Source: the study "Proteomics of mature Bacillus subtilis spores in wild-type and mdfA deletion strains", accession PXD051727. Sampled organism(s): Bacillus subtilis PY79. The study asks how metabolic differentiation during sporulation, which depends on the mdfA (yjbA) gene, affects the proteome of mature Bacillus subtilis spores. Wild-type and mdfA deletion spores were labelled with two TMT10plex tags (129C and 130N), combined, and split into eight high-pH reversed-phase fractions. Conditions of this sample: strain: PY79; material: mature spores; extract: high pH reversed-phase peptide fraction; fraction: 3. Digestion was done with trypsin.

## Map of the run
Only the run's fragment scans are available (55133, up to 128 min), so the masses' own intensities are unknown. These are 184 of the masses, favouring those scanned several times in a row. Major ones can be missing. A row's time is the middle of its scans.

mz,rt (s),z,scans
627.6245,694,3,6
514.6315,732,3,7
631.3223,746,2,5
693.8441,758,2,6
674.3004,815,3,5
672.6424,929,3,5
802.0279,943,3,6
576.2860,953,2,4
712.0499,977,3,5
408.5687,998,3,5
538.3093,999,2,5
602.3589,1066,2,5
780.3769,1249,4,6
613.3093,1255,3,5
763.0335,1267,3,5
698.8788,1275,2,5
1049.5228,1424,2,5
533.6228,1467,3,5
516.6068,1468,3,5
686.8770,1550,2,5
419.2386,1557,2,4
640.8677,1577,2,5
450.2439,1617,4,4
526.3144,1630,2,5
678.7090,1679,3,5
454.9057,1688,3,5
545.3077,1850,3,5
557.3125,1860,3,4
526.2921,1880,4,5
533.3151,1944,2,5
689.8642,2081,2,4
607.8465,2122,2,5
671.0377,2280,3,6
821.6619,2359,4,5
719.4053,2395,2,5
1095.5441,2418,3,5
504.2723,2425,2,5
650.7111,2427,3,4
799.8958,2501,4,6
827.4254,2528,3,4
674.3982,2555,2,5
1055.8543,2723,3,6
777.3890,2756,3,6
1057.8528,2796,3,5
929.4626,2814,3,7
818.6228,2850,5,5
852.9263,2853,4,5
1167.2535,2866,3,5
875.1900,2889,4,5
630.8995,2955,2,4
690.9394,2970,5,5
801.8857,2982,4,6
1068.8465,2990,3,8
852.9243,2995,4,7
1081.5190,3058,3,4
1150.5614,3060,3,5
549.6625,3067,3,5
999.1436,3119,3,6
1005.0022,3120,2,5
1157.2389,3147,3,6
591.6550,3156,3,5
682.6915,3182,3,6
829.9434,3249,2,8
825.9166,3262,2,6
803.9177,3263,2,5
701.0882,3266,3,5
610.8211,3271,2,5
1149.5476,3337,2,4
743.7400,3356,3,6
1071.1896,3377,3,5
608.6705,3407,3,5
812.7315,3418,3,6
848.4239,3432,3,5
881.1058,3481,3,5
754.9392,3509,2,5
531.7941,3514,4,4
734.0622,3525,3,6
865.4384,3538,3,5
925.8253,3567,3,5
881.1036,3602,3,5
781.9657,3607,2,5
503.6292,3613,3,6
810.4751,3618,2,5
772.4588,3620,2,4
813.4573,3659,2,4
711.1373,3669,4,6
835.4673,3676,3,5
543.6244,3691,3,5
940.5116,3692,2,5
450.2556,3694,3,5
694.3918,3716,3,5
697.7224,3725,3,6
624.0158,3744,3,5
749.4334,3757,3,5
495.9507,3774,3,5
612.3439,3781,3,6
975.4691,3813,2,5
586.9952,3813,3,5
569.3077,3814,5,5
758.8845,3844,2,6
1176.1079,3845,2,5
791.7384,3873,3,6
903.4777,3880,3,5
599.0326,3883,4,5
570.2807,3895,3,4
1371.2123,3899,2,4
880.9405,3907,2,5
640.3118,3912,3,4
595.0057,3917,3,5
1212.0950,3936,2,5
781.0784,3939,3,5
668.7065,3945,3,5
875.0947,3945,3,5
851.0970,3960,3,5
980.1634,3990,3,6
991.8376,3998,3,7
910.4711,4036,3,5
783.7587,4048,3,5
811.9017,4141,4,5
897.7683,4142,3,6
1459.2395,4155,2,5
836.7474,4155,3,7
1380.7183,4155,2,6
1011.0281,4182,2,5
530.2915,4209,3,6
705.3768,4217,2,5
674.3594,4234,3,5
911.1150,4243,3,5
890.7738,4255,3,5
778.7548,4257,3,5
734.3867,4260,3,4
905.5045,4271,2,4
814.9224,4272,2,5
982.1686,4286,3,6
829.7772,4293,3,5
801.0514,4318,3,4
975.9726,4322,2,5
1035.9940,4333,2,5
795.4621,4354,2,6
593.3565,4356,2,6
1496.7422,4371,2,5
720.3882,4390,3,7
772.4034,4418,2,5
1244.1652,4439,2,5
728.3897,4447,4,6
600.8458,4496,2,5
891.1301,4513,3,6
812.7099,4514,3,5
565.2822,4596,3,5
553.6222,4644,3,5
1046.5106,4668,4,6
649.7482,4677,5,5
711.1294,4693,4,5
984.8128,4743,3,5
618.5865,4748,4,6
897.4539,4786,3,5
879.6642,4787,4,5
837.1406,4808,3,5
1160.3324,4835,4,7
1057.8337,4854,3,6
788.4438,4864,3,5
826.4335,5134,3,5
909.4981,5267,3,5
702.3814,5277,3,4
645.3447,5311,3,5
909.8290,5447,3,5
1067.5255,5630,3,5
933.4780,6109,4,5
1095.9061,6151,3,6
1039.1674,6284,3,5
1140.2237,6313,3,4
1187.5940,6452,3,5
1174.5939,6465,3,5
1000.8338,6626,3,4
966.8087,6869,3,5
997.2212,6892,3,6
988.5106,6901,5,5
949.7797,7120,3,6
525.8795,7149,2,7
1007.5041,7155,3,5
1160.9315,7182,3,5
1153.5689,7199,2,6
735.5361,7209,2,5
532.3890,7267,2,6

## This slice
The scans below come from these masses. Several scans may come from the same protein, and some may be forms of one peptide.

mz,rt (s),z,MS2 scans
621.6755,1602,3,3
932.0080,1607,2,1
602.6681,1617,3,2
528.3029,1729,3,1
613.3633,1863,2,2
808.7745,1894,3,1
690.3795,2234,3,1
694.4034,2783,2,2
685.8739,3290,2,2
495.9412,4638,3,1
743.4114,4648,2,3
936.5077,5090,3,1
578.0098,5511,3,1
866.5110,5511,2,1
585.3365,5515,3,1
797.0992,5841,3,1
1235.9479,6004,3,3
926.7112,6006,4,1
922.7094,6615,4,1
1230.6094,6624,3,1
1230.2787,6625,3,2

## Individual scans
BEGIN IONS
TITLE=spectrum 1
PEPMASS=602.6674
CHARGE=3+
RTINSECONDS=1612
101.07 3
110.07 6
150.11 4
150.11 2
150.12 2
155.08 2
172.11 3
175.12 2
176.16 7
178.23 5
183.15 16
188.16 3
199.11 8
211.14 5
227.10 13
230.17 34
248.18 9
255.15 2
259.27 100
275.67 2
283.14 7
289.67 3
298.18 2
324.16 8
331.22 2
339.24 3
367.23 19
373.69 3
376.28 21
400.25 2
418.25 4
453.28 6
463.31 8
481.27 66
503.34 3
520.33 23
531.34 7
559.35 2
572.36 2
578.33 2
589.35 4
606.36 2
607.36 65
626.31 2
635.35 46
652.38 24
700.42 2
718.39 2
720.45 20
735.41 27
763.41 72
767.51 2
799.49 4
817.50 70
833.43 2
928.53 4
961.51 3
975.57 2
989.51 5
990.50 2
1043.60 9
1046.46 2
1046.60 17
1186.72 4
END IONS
Call: [+229.1629]-HNPGQPEPLSGSK[+229.1629]
How sure: 0.99
Matched peaks:
mz,ion
101.07,imm Q
110.07,imm H
155.08,int PG
183.15,int PL-CO
199.11,int PE-CO
211.14,int PL
227.10,int PE
230.17,cleaved tag
283.14,int PGQ
289.67,b3²⁺
298.18,int PLS
324.16,int PEP
339.24,a1
367.23,b1
373.69,b5-NH3²⁺
376.28,y1
400.25,y6-H2O²⁺
453.28,a2
463.31,y2
481.27,b2
520.33,y3
578.33,b3
589.35,y4-H2O
607.36,y4
635.35,b4
720.45,y5
735.41,a5
763.41,b5
799.49,y6-H2O
817.50,y6
928.53,y7-H2O
961.51,a7
989.51,b7
1043.60,y8

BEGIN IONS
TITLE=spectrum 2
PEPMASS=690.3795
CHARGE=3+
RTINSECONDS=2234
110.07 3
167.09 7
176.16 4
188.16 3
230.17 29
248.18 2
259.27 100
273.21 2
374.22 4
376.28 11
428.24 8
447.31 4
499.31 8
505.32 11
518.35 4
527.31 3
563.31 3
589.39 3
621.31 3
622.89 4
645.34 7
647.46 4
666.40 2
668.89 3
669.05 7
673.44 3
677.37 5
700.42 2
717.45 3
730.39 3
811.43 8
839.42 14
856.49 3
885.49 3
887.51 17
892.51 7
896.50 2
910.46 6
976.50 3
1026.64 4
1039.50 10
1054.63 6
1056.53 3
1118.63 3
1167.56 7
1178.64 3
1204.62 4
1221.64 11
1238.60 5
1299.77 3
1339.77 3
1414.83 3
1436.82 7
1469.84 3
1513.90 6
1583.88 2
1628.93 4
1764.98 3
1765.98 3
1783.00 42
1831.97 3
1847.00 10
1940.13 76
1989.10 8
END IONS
Call: [+229.1629]-M[+15.9949]DVM[+15.9949]SK[+229.1629]PLGDEK[+229.1629]
How sure: 0.90
Matched peaks:
mz,ion
230.17,cleaved tag
376.28,y1
428.24,b2-CH4SO
505.32,y2
527.31,b3-CH4SO
563.31,a3
622.89,y7²⁺
666.40,y8²⁺
669.05,precursor-CH4SO³⁺
677.37,y4
887.51,y6
1118.63,b6-CH4SO
1414.83,y9-CH4SO
1513.90,y10-CH4SO
1628.93,y11-CH4SO

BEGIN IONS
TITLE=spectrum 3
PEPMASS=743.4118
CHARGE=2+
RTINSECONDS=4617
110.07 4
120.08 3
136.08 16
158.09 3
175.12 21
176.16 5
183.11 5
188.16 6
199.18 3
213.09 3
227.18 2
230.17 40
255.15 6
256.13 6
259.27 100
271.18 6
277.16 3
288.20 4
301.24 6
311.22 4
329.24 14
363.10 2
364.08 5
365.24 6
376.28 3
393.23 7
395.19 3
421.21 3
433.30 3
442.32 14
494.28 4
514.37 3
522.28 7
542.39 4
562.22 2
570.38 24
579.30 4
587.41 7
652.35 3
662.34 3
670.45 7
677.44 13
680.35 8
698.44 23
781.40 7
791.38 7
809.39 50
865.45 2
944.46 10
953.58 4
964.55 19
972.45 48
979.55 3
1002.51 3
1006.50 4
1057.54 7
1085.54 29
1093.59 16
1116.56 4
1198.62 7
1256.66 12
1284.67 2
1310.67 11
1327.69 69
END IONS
Call: [+229.1629]-YEGTEYLILR
How sure: 0.99
Matched peaks:
mz,ion
136.08,imm Y
158.09,y1-NH3
175.12,y1
230.17,cleaved tag
271.18,y2-NH3
288.20,y2
365.24,a1
393.23,b1
494.28,a2
514.37,y4
522.28,b2
579.30,b3
652.35,a4
662.34,b4-H2O
677.44,y5
680.35,b4
781.40,a5
791.38,b5-H2O
809.39,b5
944.46,a6
964.55,y8
972.45,b6
1057.54,a7
1085.54,b7
1093.59,y9
1198.62,b8

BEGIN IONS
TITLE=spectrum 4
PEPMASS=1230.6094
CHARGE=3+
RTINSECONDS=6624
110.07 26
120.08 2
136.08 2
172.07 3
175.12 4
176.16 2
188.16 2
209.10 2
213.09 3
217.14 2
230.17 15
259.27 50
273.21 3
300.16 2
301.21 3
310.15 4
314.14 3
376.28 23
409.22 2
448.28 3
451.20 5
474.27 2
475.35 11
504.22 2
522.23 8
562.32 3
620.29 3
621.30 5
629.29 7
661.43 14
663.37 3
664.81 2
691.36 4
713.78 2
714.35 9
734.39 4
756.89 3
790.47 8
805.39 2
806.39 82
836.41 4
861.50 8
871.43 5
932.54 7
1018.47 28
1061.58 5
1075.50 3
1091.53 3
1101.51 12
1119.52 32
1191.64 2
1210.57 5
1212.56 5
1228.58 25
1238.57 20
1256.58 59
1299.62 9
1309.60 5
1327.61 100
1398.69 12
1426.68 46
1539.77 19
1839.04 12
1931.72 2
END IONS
Call: [+229.1629]-AFNEDPDTHAVIMIGEIGGTAEEEAAEWVK[+229.1629] selected as M+2
How sure: 0.99
Matched peaks:
mz,ion
110.07,imm H
120.08,imm F
209.10,int HA
213.09,int DP
230.17,cleaved tag
273.21,a1
300.16,int IGE
301.21,b1
310.15,int THA
314.14,int PDT
376.28,y1
409.22,int THAV
448.28,b2
451.20,int PDTH
475.35,y2
522.23,int PDTHA
562.32,b3
621.30,int PDTHAV
661.43,y3
663.37,a4
691.36,b4
790.47,y4
806.39,b5
861.50,y5
932.54,y6
1018.47,b7
1061.58,y7
1091.53,a8
1101.51,b8-H2O
1119.52,b8
1228.58,a9
1238.57,b9-H2O
1256.58,b9
1299.62,a10
1309.60,b10-H2O
1327.61,b10
1398.69,a11
1426.68,b11
1539.77,b12

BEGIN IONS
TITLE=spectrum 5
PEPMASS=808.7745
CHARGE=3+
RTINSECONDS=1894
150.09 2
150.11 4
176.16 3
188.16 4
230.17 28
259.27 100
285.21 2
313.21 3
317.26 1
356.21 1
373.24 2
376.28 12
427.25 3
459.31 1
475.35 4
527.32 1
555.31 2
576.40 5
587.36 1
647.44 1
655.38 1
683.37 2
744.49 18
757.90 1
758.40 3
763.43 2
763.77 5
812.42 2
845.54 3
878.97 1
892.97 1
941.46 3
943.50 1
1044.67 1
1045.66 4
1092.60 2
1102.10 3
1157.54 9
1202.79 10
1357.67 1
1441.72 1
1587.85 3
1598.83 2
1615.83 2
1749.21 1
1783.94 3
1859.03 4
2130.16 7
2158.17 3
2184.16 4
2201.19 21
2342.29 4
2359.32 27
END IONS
Call: [+229.1629]-M[+15.9949]NQQEETDK[+229.1629]TPATVK[+229.1629] selected as M+1
How sure: 0.95
Matched peaks:
mz,ion
230.17,cleaved tag
376.28,y1
427.25,b2-CH4SO
475.35,y2
555.31,b3-CH4SO
576.40,y3
647.44,y4
683.37,b4-CH4SO
744.49,y5
812.42,b5-CH4SO
845.54,y6
941.46,b6-CH4SO
1157.54,b8-CH4SO
1202.79,y7
1783.94,b12-CH4SO

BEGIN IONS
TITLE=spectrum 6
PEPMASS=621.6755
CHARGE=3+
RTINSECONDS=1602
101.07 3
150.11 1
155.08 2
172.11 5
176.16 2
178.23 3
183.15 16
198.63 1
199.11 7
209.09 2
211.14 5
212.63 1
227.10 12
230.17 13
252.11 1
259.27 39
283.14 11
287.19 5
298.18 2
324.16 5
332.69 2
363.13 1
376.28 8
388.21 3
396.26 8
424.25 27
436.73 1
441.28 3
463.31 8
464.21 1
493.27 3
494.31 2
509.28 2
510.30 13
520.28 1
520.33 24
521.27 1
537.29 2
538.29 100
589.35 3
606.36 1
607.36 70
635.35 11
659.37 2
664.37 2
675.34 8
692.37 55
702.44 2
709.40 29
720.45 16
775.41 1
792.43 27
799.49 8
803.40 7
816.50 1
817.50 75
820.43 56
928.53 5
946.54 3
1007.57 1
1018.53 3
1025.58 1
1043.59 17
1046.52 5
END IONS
Against scan 1, this peptide measures about 57.02 Da heavier. Recurring here: that scan's y1, y2, y3, y4, y5, y6 and y8. Moved by the same mass: that scan's b1 to 424.25 (b2 here), b2 to 538.29 (b3 here), b3 to 635.35 (b4 here), b4 to 692.37 (b5 here), b5 to 820.43 (b6 here).
Call: [+229.1629]-GHNPGQPEPLSGSK[+229.1629]
How sure: 0.99
Matched peaks:
mz,ion
101.07,imm Q
155.08,int PG
183.15,int PL-CO
199.11,int PE-CO
209.09,int PE-H2O
211.14,int PL
212.63,b2²⁺
227.10,int PE
230.17,cleaved tag
252.11,int HN
283.14,int PGQ
287.19,b1
298.18,int PLS
324.16,int PEP
376.28,y1
396.26,a2
424.25,b2
463.31,y2
510.30,a3
520.28,b3-H2O
520.33,y3
521.27,b3-NH3
538.29,b3
589.35,y4-H2O
607.36,y4
635.35,b4
664.37,a5
675.34,b5-NH3
692.37,b5
702.44,y5-H2O
720.45,y5
792.43,a6
799.49,y6-H2O
803.40,b6-NH3
817.50,y6
820.43,b6
928.53,y7-H2O
946.54,y7
1018.53,a8
1025.58,y8-H2O
1043.59,y8
1046.52,b8

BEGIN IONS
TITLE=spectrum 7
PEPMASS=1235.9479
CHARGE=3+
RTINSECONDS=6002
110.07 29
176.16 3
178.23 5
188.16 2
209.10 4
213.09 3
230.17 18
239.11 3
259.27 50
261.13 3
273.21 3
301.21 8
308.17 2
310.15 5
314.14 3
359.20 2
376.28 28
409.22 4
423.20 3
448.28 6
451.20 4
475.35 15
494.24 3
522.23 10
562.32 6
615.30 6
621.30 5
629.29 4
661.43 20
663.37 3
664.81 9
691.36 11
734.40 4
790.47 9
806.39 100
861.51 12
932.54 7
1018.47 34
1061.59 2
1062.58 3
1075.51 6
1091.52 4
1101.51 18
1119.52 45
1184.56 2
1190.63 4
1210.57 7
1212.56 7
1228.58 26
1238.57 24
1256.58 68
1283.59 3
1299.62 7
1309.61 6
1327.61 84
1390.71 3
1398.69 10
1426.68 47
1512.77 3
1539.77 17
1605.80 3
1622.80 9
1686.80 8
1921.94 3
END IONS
Call: [+229.1629]-AFNEDPDTHAVIM[+15.9949]IGEIGGTAEEEAAEWVK[+229.1629] selected as M+2
How sure: 0.99
Matched peaks:
mz,ion
110.07,imm H
209.10,int HA
213.09,int DP
230.17,cleaved tag
239.11,int TH
261.13,int IM[+15.9949]
273.21,a1
301.21,b1
308.17,int HAV
310.15,int THA
314.14,int PDT
376.28,y1
409.22,int THAV
448.28,b2
451.20,int PDTH
475.35,y2
522.23,int PDTHA
562.32,b3
621.30,int PDTHAV
661.43,y3
663.37,a4
691.36,b4
790.47,y4
806.39,b5
861.51,y5
932.54,y6
1018.47,b7
1061.59,y7
1091.52,a8
1101.51,b8-H2O
1119.52,b8
1190.63,y8
1228.58,a9
1238.57,b9-H2O
1256.58,b9
1299.62,a10
1309.61,b10-H2O
1327.61,b10
1390.71,y10
1398.69,a11
1426.68,b11
1539.77,b12
1605.80,y13
1622.80,b13-CH4SO
1686.80,b13
1921.94,b16-CH4SO

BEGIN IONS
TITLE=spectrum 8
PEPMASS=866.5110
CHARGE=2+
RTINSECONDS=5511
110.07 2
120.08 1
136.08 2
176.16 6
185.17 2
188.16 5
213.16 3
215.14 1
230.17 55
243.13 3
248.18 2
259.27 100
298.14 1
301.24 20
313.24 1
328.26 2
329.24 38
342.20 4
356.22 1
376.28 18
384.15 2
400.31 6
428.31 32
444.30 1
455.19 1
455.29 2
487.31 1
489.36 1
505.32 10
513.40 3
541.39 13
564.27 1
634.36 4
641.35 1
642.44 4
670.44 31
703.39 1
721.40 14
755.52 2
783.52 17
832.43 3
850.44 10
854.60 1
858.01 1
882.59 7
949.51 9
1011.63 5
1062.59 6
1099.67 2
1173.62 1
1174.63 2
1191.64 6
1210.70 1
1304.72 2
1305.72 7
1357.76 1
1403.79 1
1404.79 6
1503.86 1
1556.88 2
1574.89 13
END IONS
Call: [+229.1629]-VVIELVESEEK[+229.1629]
How sure: 0.99
Matched peaks:
mz,ion
185.17,int VI-CO
213.16,int VI
215.14,int IE-CO
230.17,cleaved tag
243.13,int IE
301.24,a1
329.24,b1
342.20,int VIE
356.22,int IEL
376.28,y1
400.31,a2
428.31,b2
455.29,int VIEL
487.31,y2-H2O
505.32,y2
513.40,a3
541.39,b3
634.36,y3
642.44,a4
670.44,b4
703.39,y4-H2O
721.40,y4
755.52,a5
783.52,b5
832.43,y5-H2O
850.44,y5
854.60,a6
882.59,b6
949.51,y6
1011.63,b7
1062.59,y7
1173.62,y8-H2O
1174.63,y8-H2O iso1
1191.64,y8
1304.72,y9
1403.79,y10

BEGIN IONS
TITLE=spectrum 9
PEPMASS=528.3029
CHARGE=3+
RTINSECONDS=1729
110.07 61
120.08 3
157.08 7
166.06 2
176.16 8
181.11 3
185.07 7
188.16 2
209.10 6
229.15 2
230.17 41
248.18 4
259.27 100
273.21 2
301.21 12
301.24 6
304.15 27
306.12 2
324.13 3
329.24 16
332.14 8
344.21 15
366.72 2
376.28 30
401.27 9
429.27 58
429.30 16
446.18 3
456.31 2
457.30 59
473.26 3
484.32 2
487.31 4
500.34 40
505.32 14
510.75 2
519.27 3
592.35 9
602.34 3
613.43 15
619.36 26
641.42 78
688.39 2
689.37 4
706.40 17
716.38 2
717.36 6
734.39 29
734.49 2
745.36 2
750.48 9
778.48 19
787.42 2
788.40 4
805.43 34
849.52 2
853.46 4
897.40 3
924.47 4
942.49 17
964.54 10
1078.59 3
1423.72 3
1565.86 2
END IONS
Call: [+229.1629]-VQAIHADNEK[+229.1629]
How sure: 0.99
Matched peaks:
mz,ion
110.07,imm H
181.11,int HA-CO
209.10,int HA
230.17,cleaved tag
301.24,a1
324.13,int HAD
329.24,b1
376.28,y1
429.30,a2
457.30,b2
487.31,y2-H2O
500.34,a3
505.32,y2
602.34,y3-NH3
613.43,a4
619.36,y3
641.42,b4
716.38,y4-H2O
717.36,y4-NH3
734.39,y4
750.48,a5
778.48,b5
787.42,y5-H2O
788.40,y5-NH3
805.43,y5
849.52,b6
924.47,y6-H2O
942.49,y6
964.54,b7
1078.59,b8

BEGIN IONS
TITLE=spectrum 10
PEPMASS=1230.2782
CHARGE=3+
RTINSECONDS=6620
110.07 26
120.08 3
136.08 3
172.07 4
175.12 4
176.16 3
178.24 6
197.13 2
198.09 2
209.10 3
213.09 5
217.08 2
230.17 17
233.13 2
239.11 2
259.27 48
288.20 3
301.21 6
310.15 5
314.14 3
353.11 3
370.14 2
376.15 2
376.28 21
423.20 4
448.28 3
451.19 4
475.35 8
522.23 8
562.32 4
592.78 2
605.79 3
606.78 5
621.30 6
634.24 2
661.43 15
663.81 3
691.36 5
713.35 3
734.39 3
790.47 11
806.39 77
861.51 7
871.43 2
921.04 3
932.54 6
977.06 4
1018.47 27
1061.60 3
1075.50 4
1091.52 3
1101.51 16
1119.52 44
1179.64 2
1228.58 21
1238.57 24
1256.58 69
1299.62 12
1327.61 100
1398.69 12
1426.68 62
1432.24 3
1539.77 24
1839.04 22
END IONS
Call: [+229.1629]-AFNEDPDTHAVIMIGEIGGTAEEEAAEWVK[+229.1629] selected as M+1
How sure: 0.99
Matched peaks:
mz,ion
110.07,imm H
120.08,imm F
209.10,int HA
213.09,int DP
217.08,int DT
230.17,cleaved tag
239.11,int TH
301.21,b1
310.15,int THA
314.14,int PDT
376.28,y1
448.28,b2
451.19,int PDTH
475.35,y2
522.23,int PDTHA
562.32,b3
621.30,int PDTHAV
661.43,y3
691.36,b4
790.47,y4
806.39,b5
861.51,y5
932.54,y6
1018.47,b7
1091.52,a8
1101.51,b8-H2O
1119.52,b8
1228.58,a9
1238.57,b9-H2O
1256.58,b9
1299.62,a10
1327.61,b10
1398.69,a11
1426.68,b11
1539.77,b12

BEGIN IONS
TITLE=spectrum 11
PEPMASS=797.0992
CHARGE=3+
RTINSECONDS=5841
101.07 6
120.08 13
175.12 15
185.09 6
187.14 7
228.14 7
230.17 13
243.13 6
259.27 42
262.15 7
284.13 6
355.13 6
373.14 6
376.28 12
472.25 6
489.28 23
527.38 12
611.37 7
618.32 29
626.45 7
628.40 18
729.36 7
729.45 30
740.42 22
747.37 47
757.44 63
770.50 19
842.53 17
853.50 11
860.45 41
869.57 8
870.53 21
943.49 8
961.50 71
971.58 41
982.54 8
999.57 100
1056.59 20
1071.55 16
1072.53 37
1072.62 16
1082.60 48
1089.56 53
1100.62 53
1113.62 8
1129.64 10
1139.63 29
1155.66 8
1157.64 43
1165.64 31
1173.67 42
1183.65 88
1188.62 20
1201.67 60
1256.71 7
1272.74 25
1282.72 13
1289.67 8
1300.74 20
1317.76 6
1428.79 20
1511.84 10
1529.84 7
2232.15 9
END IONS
Call: [+229.1629]-RIEEIETTVQTIEENISR
How sure: 0.99
Matched peaks:
mz,ion
101.07,imm Q
175.12,y1
228.14,int VQ
230.17,cleaved tag
243.13,int IE
262.15,y2
355.13,int EEN-H2O
373.14,int EEN
472.25,y4-NH3
489.28,y4
611.37,b3-NH3
618.32,y5
628.40,b3
729.36,y6-H2O
729.45,a4
740.42,b4-NH3
747.37,y6
757.44,b4
842.53,a5
853.50,b5-NH3
860.45,y7
870.53,b5
943.49,y8-H2O
961.50,y8
971.58,a6
982.54,b6-NH3
999.57,b6
1071.55,y9-H2O
1072.53,y9-NH3
1072.62,a7
1082.60,b7-H2O
1089.56,y9
1100.62,b7
1173.67,a8
1183.65,b8-H2O
1188.62,y10
1201.67,b8
1272.74,a9
1282.72,b9-H2O
1289.67,y11
1300.74,b9
1428.79,b10
1511.84,b11-H2O
1529.84,b11

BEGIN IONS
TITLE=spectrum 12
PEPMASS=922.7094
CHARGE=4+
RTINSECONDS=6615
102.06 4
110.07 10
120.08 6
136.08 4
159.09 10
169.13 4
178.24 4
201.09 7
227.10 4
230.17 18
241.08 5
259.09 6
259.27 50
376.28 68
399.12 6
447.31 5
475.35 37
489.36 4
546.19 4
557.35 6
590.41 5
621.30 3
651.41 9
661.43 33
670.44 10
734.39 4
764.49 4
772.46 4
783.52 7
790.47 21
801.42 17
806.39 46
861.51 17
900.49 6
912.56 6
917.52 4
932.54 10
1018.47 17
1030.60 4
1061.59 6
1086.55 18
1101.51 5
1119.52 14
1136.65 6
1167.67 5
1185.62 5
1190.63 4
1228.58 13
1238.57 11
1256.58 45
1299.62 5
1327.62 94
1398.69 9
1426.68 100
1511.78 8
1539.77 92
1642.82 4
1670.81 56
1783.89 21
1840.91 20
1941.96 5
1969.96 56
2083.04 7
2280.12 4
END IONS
Call: [+229.1629]-AFNEDPDTHAVIMIGEIGGTAEEEAAEWVK[+229.1629]
How sure: 0.99
Matched peaks:
mz,ion
102.06,imm E
110.07,imm H
120.08,imm F
159.09,imm W
201.09,int AE
230.17,cleaved tag
241.08,int EE-H2O
259.09,int EE
376.28,y1
475.35,y2
621.30,int PDTHAV
661.43,y3
772.46,y4-H2O
790.47,y4
806.39,b5
861.51,y5
932.54,y6
1018.47,b7
1061.59,y7
1101.51,b8-H2O
1119.52,b8
1190.63,y8
1228.58,a9
1238.57,b9-H2O
1256.58,b9
1299.62,a10
1327.62,b10
1398.69,a11
1426.68,b11
1511.78,a12
1539.77,b12
1642.82,a13
1670.81,b13
1783.89,b14
1840.91,b15
1941.96,a16
1969.96,b16
2083.04,b17
2280.12,b20-H2O

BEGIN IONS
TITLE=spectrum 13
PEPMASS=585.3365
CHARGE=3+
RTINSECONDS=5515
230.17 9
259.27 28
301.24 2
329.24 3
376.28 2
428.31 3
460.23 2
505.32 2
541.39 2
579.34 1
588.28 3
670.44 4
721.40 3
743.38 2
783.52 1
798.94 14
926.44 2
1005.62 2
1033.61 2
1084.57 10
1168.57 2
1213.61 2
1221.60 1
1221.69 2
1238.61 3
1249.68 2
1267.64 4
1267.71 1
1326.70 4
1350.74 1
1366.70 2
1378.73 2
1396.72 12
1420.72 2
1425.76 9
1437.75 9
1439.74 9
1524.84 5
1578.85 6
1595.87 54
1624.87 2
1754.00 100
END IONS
Against scan 8, this peptide measures about 21.98 Da heavier. The peaks in common include that scan's b1, b2, b3, b4, b5, y1, y2 and y4. Shifted by that mass: scan 8's b7 to 1033.61, y7 to 1084.57, y8 to 1213.61, y9 to 1326.70, y10 to 1425.76.
Call: [+229.1629]-VVIELVESEEK[+229.1629] + a sodium ion in place of a proton (+21.982 Da) (site open)
How sure: 0.90
Matched peaks:
mz,ion
230.17,cleaved tag
301.24,a1
329.24,b1
376.28,y1
428.31,b2
505.32,y2
541.39,b3
579.34,precursor-H2O³⁺
670.44,b4
721.40,y4
783.52,b5
1005.62,a7
1033.61,b7
1084.57,y7
1213.61,y8
1221.69,a9
1249.68,b9
1326.70,y9
1350.74,a10
1378.73,b10
1425.76,y10
1754.00,precursor

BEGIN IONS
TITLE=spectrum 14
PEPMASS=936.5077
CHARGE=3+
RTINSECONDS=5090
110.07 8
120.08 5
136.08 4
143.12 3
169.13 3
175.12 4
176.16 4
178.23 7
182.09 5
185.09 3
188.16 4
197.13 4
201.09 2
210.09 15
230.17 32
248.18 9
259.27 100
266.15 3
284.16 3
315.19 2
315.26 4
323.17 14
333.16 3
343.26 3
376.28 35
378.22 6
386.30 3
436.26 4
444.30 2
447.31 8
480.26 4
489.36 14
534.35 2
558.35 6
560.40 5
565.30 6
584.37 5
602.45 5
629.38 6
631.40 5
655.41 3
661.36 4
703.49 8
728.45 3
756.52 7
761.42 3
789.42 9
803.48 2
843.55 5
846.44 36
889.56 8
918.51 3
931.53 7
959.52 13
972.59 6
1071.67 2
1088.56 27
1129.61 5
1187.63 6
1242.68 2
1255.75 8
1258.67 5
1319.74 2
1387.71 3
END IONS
Call: [+229.1629]-TLNAC[+57.0215]GIEVAETPSVM[+15.9949]GETLIK[+229.1629]
How sure: 0.90
Matched peaks:
mz,ion
230.17,cleaved tag
266.15,int PSV-H2O
284.16,int PSV
376.28,y1
444.30,b2
489.36,y2
558.35,b3
602.45,y3
629.38,b4
703.49,y4
761.42,a5
789.42,b5
846.44,b6
889.56,y6
931.53,a7
959.52,b7
972.59,y7-CH4SO
1071.67,y8-CH4SO
1088.56,b8
1187.63,b9
1255.75,y10-CH4SO
1258.67,b10
1319.74,y10
1387.71,b11

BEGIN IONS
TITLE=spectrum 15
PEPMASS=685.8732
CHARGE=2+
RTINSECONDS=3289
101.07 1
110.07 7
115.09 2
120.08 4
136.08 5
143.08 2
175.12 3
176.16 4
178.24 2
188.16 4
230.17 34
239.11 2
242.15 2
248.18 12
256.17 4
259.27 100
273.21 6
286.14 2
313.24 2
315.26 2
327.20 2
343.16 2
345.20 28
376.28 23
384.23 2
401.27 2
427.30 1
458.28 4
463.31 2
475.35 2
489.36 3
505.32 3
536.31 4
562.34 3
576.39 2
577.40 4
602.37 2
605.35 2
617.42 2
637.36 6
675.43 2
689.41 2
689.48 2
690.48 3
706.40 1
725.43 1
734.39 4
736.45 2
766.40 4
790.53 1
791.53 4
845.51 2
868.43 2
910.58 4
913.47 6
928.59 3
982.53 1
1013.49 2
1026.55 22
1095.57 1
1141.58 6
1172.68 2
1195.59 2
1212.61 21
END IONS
Call: [+229.1629]-N[+0.9840]LFETC[+57.0215]K[+229.1629]
How sure: 0.99
Matched peaks:
mz,ion
120.08,imm F
230.17,cleaved tag
345.20,b1
376.28,y1
458.28,b2
536.31,y2
605.35,b3
637.36,y3
706.40,a4
734.39,b4
766.40,y4
913.47,y5
1026.55,y6

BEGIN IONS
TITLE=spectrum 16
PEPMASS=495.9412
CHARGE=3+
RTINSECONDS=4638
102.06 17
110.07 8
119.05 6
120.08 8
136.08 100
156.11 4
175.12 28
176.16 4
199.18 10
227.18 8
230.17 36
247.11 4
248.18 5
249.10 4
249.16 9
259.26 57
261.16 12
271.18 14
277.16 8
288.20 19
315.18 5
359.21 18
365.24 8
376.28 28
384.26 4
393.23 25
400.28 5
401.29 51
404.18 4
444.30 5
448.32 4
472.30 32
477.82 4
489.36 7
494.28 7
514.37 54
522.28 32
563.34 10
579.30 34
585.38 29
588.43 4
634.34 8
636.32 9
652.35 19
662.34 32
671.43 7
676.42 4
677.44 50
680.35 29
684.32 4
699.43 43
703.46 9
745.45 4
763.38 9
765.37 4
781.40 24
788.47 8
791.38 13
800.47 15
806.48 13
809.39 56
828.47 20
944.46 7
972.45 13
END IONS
The same neutral mass as scan 3, at another charge and at about the same time. Shared peaks include scan 3's b3, b4, b5, b6, y1, y2, y4 and y5.
Call: [+229.1629]-YEGTEYLILR
How sure: 0.99
Matched peaks:
mz,ion
102.06,imm E
136.08,imm Y
175.12,y1
199.18,int LI-CO
227.18,int LI
230.17,cleaved tag
249.16,int YL-CO
271.18,y2-NH3
277.16,int YL
288.20,y2
365.24,a1
384.26,y3-NH3
393.23,b1
401.29,y3
494.28,a2
514.37,y4
522.28,b2
579.30,b3
652.35,a4
662.34,b4-H2O
677.44,y5
680.35,b4
781.40,a5
788.47,y6-H2O
791.38,b5-H2O
806.48,y6
809.39,b5
944.46,a6
972.45,b6

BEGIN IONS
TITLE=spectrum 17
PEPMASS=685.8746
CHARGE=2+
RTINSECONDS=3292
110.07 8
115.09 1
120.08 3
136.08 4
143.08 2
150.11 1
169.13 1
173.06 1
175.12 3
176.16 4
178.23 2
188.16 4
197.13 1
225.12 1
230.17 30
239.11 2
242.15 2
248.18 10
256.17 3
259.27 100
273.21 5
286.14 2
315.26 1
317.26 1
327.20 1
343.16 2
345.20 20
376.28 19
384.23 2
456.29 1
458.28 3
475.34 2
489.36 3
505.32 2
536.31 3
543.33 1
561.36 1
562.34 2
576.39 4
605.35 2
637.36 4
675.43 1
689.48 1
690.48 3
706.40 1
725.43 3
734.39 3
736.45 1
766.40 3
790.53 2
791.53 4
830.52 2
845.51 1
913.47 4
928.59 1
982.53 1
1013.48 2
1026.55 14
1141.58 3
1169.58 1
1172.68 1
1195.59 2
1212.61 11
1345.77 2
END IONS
The same precursor as scan 15 and at about the same time. The peaks in common include that scan's b3, b4, y1, y2, y3, y4, y5 and y6.
Call: [+229.1629]-N[+0.9840]LFETC[+57.0215]K[+229.1629]
How sure: 0.99
Matched peaks:
mz,ion
120.08,imm F
230.17,cleaved tag
345.20,b1
376.28,y1
458.28,b2
536.31,y2
605.35,b3
637.36,y3
706.40,a4
734.39,b4
766.40,y4
913.47,y5
1026.55,y6

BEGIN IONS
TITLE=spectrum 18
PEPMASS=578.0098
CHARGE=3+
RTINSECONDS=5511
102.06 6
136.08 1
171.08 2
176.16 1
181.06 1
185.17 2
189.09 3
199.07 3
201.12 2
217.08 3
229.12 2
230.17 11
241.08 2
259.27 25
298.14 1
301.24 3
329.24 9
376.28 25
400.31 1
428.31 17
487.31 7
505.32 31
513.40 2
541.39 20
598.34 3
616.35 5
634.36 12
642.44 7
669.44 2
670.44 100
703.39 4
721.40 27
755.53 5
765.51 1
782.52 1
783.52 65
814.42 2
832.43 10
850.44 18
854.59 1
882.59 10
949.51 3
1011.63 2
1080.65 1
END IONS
The same neutral mass as scan 8, in a different charge state and at about the same time. The peaks in common include scan 8's b6, b7, y1, y2, y3, y4, y5 and y6.
Call: [+229.1629]-VVIELVESEEK[+229.1629]
How sure: 0.99
Matched peaks:
mz,ion
102.06,imm E
189.09,int ES-CO
199.07,int ES-H2O
201.12,int VE-CO
217.08,int ES
229.12,int VE
230.17,cleaved tag
301.24,a1
329.24,b1
376.28,y1
400.31,a2
428.31,b2
487.31,y2-H2O
505.32,y2
513.40,a3
541.39,b3
616.35,y3-H2O
634.36,y3
642.44,a4
670.44,b4
703.39,y4-H2O
721.40,y4
755.53,a5
765.51,b5-H2O
783.52,b5
832.43,y5-H2O
850.44,y5
854.59,a6
882.59,b6
949.51,y6
1011.63,b7
1080.65,b8-H2O

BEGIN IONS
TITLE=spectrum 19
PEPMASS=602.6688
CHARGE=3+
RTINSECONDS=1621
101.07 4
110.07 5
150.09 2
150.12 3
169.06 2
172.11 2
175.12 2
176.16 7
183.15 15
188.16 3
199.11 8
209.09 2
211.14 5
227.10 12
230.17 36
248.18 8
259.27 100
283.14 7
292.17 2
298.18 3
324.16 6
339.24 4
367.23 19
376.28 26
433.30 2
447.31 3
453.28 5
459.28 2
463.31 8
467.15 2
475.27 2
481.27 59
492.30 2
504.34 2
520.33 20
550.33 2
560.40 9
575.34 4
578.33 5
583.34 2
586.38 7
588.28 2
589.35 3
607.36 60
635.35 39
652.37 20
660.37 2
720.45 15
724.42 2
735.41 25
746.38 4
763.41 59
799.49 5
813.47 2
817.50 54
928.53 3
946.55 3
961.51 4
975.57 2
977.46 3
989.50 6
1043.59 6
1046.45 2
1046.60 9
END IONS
Same precursor as scan 1 and at about the same time. The peaks in common include that scan's b7, y1, y2, y3, y4, y5, y6 and y8.
Call: [+229.1629]-HNPGQPEPLSGSK[+229.1629]
How sure: 0.99
Matched peaks:
mz,ion
101.07,imm Q
110.07,imm H
183.15,int PL-CO
199.11,int PE-CO
209.09,int PE-H2O
211.14,int PL
227.10,int PE
230.17,cleaved tag
283.14,int PGQ
298.18,int PLS
324.16,int PEP
339.24,a1
367.23,b1
376.28,y1
453.28,a2
463.31,y2
481.27,b2
520.33,y3
550.33,a3
578.33,b3
589.35,y4-H2O
607.36,y4
635.35,b4
720.45,y5
735.41,a5
746.38,b5-NH3
763.41,b5
799.49,y6-H2O
817.50,y6
928.53,y7-H2O
946.55,y7
961.51,a7
989.50,b7
1043.59,y8

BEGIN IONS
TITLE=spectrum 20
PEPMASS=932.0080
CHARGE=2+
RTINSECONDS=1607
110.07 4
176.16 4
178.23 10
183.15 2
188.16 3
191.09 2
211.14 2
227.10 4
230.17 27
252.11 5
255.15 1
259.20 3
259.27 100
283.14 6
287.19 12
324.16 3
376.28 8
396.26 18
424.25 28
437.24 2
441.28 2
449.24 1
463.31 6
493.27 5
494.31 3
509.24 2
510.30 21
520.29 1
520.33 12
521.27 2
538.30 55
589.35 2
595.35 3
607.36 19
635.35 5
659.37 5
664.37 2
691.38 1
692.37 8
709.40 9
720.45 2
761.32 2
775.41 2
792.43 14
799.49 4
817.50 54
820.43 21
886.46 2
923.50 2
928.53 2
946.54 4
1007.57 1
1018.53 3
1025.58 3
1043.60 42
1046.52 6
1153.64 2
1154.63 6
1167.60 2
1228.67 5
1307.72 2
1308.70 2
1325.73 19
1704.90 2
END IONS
The same neutral mass as scan 6, in a different charge state and at about the same time. The peaks in common include that scan's y1, y2, y3, y4, y5, y6, y7 and y8.
Call: [+229.1629]-GHNPGQPEPLSGSK[+229.1629]
How sure: 0.99
Matched peaks:
mz,ion
110.07,imm H
183.15,int PL-CO
211.14,int PL
227.10,int PE
230.17,cleaved tag
252.11,int HN
259.20,a1
283.14,int PGQ
287.19,b1
324.16,int PEP
376.28,y1
396.26,a2
424.25,b2
437.24,int PEPL
463.31,y2
509.24,int PGQPE
510.30,a3
520.29,b3-H2O
520.33,y3
521.27,b3-NH3
538.30,b3
589.35,y4-H2O
607.36,y4
635.35,b4
664.37,a5
692.37,b5
720.45,y5
792.43,a6
799.49,y6-H2O
817.50,y6
820.43,b6
923.50,precursor-NH3²⁺
928.53,y7-H2O
946.54,y7
1018.53,a8
1025.58,y8-H2O
1043.60,y8
1046.52,b8
1153.64,y9-H2O
1154.63,y9-NH3
1228.67,y10
1307.72,y11-H2O
1308.70,y11-NH3
1325.73,y11

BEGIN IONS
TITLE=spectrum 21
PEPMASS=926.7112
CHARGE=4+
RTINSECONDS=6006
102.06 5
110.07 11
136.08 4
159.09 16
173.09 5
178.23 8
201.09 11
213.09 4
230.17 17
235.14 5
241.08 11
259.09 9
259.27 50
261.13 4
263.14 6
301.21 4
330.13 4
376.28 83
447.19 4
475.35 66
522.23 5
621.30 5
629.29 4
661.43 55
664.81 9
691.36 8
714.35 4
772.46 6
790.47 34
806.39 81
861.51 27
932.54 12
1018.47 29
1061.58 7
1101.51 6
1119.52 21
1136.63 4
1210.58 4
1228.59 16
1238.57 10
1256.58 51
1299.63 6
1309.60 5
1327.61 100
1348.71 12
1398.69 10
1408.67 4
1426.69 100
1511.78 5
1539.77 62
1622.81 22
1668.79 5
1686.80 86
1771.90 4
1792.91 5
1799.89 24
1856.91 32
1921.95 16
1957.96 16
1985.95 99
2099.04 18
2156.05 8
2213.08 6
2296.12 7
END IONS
Compared with scan 12, the neutral mass is about 16.01 Da heavier. Recurring here: scan 12's b12, y1, y2, y3, y4, y5, y6 and y7. Moved by the same mass: that scan's b13 to 1686.80, b14 to 1799.89, b15 to 1856.91, b16 to 1985.95, b17 to 2099.04.
Call: [+229.1629]-AFNEDPDTHAVIM[+15.9949]IGEIGGTAEEEAAEWVK[+229.1629]
How sure: 0.99
Matched peaks:
mz,ion
102.06,imm E
110.07,imm H
159.09,imm W
173.09,int TA
201.09,int AE
213.09,int DP
230.17,cleaved tag
241.08,int EE-H2O
259.09,int EE
261.13,int IM[+15.9949]
301.21,b1
330.13,int AEE
376.28,y1
447.19,int M[+15.9949]IGE
475.35,y2
522.23,int PDTHA
621.30,int PDTHAV
661.43,y3
691.36,b4
772.46,y4-H2O
790.47,y4
806.39,b5
861.51,y5
932.54,y6
1018.47,b7
1061.58,y7
1101.51,b8-H2O
1119.52,b8
1228.59,a9
1238.57,b9-H2O
1256.58,b9
1309.60,b10-H2O
1327.61,b10
1398.69,a11
1408.67,b11-H2O
1426.69,b11
1511.78,a12
1539.77,b12
1622.81,b13-CH4SO
1668.79,b13-H2O
1686.80,b13
1771.90,a14
1792.91,b15-CH4SO
1799.89,b14
1856.91,b15
1921.95,b16-CH4SO
1957.96,a16
1985.95,b16
2099.04,b17
2156.05,b18
2213.08,b19
2296.12,b20-H2O

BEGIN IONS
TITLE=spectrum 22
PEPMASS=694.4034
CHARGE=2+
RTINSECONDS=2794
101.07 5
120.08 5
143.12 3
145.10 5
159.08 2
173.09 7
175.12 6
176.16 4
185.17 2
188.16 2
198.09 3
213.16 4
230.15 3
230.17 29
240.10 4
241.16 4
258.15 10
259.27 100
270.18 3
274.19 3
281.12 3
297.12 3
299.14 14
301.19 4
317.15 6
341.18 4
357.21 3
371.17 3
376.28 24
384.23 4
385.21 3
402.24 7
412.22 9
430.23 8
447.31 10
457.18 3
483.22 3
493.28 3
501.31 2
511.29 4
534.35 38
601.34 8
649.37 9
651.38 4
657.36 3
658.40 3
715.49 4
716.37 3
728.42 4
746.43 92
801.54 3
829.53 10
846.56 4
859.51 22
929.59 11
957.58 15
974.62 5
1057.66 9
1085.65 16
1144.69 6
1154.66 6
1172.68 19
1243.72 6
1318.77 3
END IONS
Call: TASGIVLPDSAK[+229.1629]
How sure: 0.99
Matched peaks:
mz,ion
145.10,a2
159.08,int AS
173.09,b2
185.17,int IV-CO
213.16,int IV
230.17,cleaved tag
258.15,int SGI
270.18,int GIV
299.14,b4-H2O
317.15,b4
357.21,int SGIV
376.28,y1
402.24,a5
412.22,b5-H2O
430.23,b5
447.31,y2
511.29,b6-H2O
534.35,y3
649.37,y4
728.42,y5-H2O
746.43,y5
859.51,y6

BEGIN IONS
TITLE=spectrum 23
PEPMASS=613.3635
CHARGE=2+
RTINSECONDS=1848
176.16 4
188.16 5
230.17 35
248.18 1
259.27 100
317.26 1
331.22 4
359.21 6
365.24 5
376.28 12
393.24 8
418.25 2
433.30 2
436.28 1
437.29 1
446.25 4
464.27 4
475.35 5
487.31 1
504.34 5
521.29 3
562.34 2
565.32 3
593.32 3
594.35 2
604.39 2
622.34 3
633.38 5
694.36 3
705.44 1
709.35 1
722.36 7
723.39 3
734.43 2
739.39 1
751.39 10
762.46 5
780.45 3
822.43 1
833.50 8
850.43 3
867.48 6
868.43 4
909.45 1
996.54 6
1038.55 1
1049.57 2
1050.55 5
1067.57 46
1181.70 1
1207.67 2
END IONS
Call: [+229.1629]-YAGTEVK[+229.1629]
How sure: 0.99
Matched peaks:
mz,ion
230.17,cleaved tag
365.24,a1
376.28,y1
393.24,b1
436.28,a2
464.27,b2
475.35,y2
521.29,b3
594.35,a4
604.39,y3
622.34,b4
705.44,y4
723.39,a5
751.39,b5
762.46,y5
833.50,y6

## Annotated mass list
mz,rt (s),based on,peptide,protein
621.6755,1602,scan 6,[+229.1629]-GHNPGQPEPLSGSK[+229.1629],sspP
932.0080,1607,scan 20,[+229.1629]-GHNPGQPEPLSGSK[+229.1629],sspP
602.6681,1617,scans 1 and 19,[+229.1629]-HNPGQPEPLSGSK[+229.1629],sspP
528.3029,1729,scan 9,[+229.1629]-VQAIHADNEK[+229.1629],ydiF
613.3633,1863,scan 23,[+229.1629]-YAGTEVK[+229.1629],groES
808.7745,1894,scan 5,[+229.1629]-M[+15.9949]NQQEETDK[+229.1629]TPATVK[+229.1629] selected as M+1,ydiF
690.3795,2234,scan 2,[+229.1629]-M[+15.9949]DVM[+15.9949]SK[+229.1629]PLGDEK[+229.1629],ydiF
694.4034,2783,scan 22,TASGIVLPDSAK[+229.1629],groES
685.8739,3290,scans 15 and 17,[+229.1629]-N[+0.9840]LFETC[+57.0215]K[+229.1629],sucD
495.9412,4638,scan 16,[+229.1629]-YEGTEYLILR,groES
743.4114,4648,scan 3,[+229.1629]-YEGTEYLILR,groES
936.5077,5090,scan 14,[+229.1629]-TLNAC[+57.0215]GIEVAETPSVM[+15.9949]GETLIK[+229.1629],sucD
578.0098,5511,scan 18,[+229.1629]-VVIELVESEEK[+229.1629],groES
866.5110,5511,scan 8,[+229.1629]-VVIELVESEEK[+229.1629],groES
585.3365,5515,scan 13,[+229.1629]-VVIELVESEEK[+229.1629] + a sodium ion in place of a proton (+21.982 Da) (site open),groES
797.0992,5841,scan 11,[+229.1629]-RIEEIETTVQTIEENISR,ydiF
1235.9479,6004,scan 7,[+229.1629]-AFNEDPDTHAVIM[+15.9949]IGEIGGTAEEEAAEWVK[+229.1629] selected as M+2,sucD
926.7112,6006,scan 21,[+229.1629]-AFNEDPDTHAVIM[+15.9949]IGEIGGTAEEEAAEWVK[+229.1629],sucD
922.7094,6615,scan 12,[+229.1629]-AFNEDPDTHAVIMIGEIGGTAEEEAAEWVK[+229.1629],sucD
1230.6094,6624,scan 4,[+229.1629]-AFNEDPDTHAVIMIGEIGGTAEEEAAEWVK[+229.1629] selected as M+2,sucD
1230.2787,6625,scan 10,[+229.1629]-AFNEDPDTHAVIMIGEIGGTAEEEAAEWVK[+229.1629] selected as M+1,sucD

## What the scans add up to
- Scans 1, 6, 19 and 20: 2 peptides of Small, acid-soluble spore protein P (sspP, P71032). These scans cover residues 17-30 of its 48 residues.
- Scans 2, 5, 9 and 11: 4 peptides of Putative ATP-binding protein YdiF (ydiF, O05519). These scans cover residues 299-310, 542-556, 579-596 and 613-622 of its 642 residues.
- Scans 3, 8, 13, 16, 18, 22 and 23: 4 peptides of Co-chaperonin GroES (groES, P28599). These scans cover residues 9-31 and 69-85 of its 94 residues.
- Scans 4, 7, 10, 12, 14, 15, 17 and 21: 3 peptides of Succinate--CoA ligase [ADP-forming] subunit alpha (sucD, P80865). These scans cover residues 194-223, 265-286 and 292-298 of its 300 residues.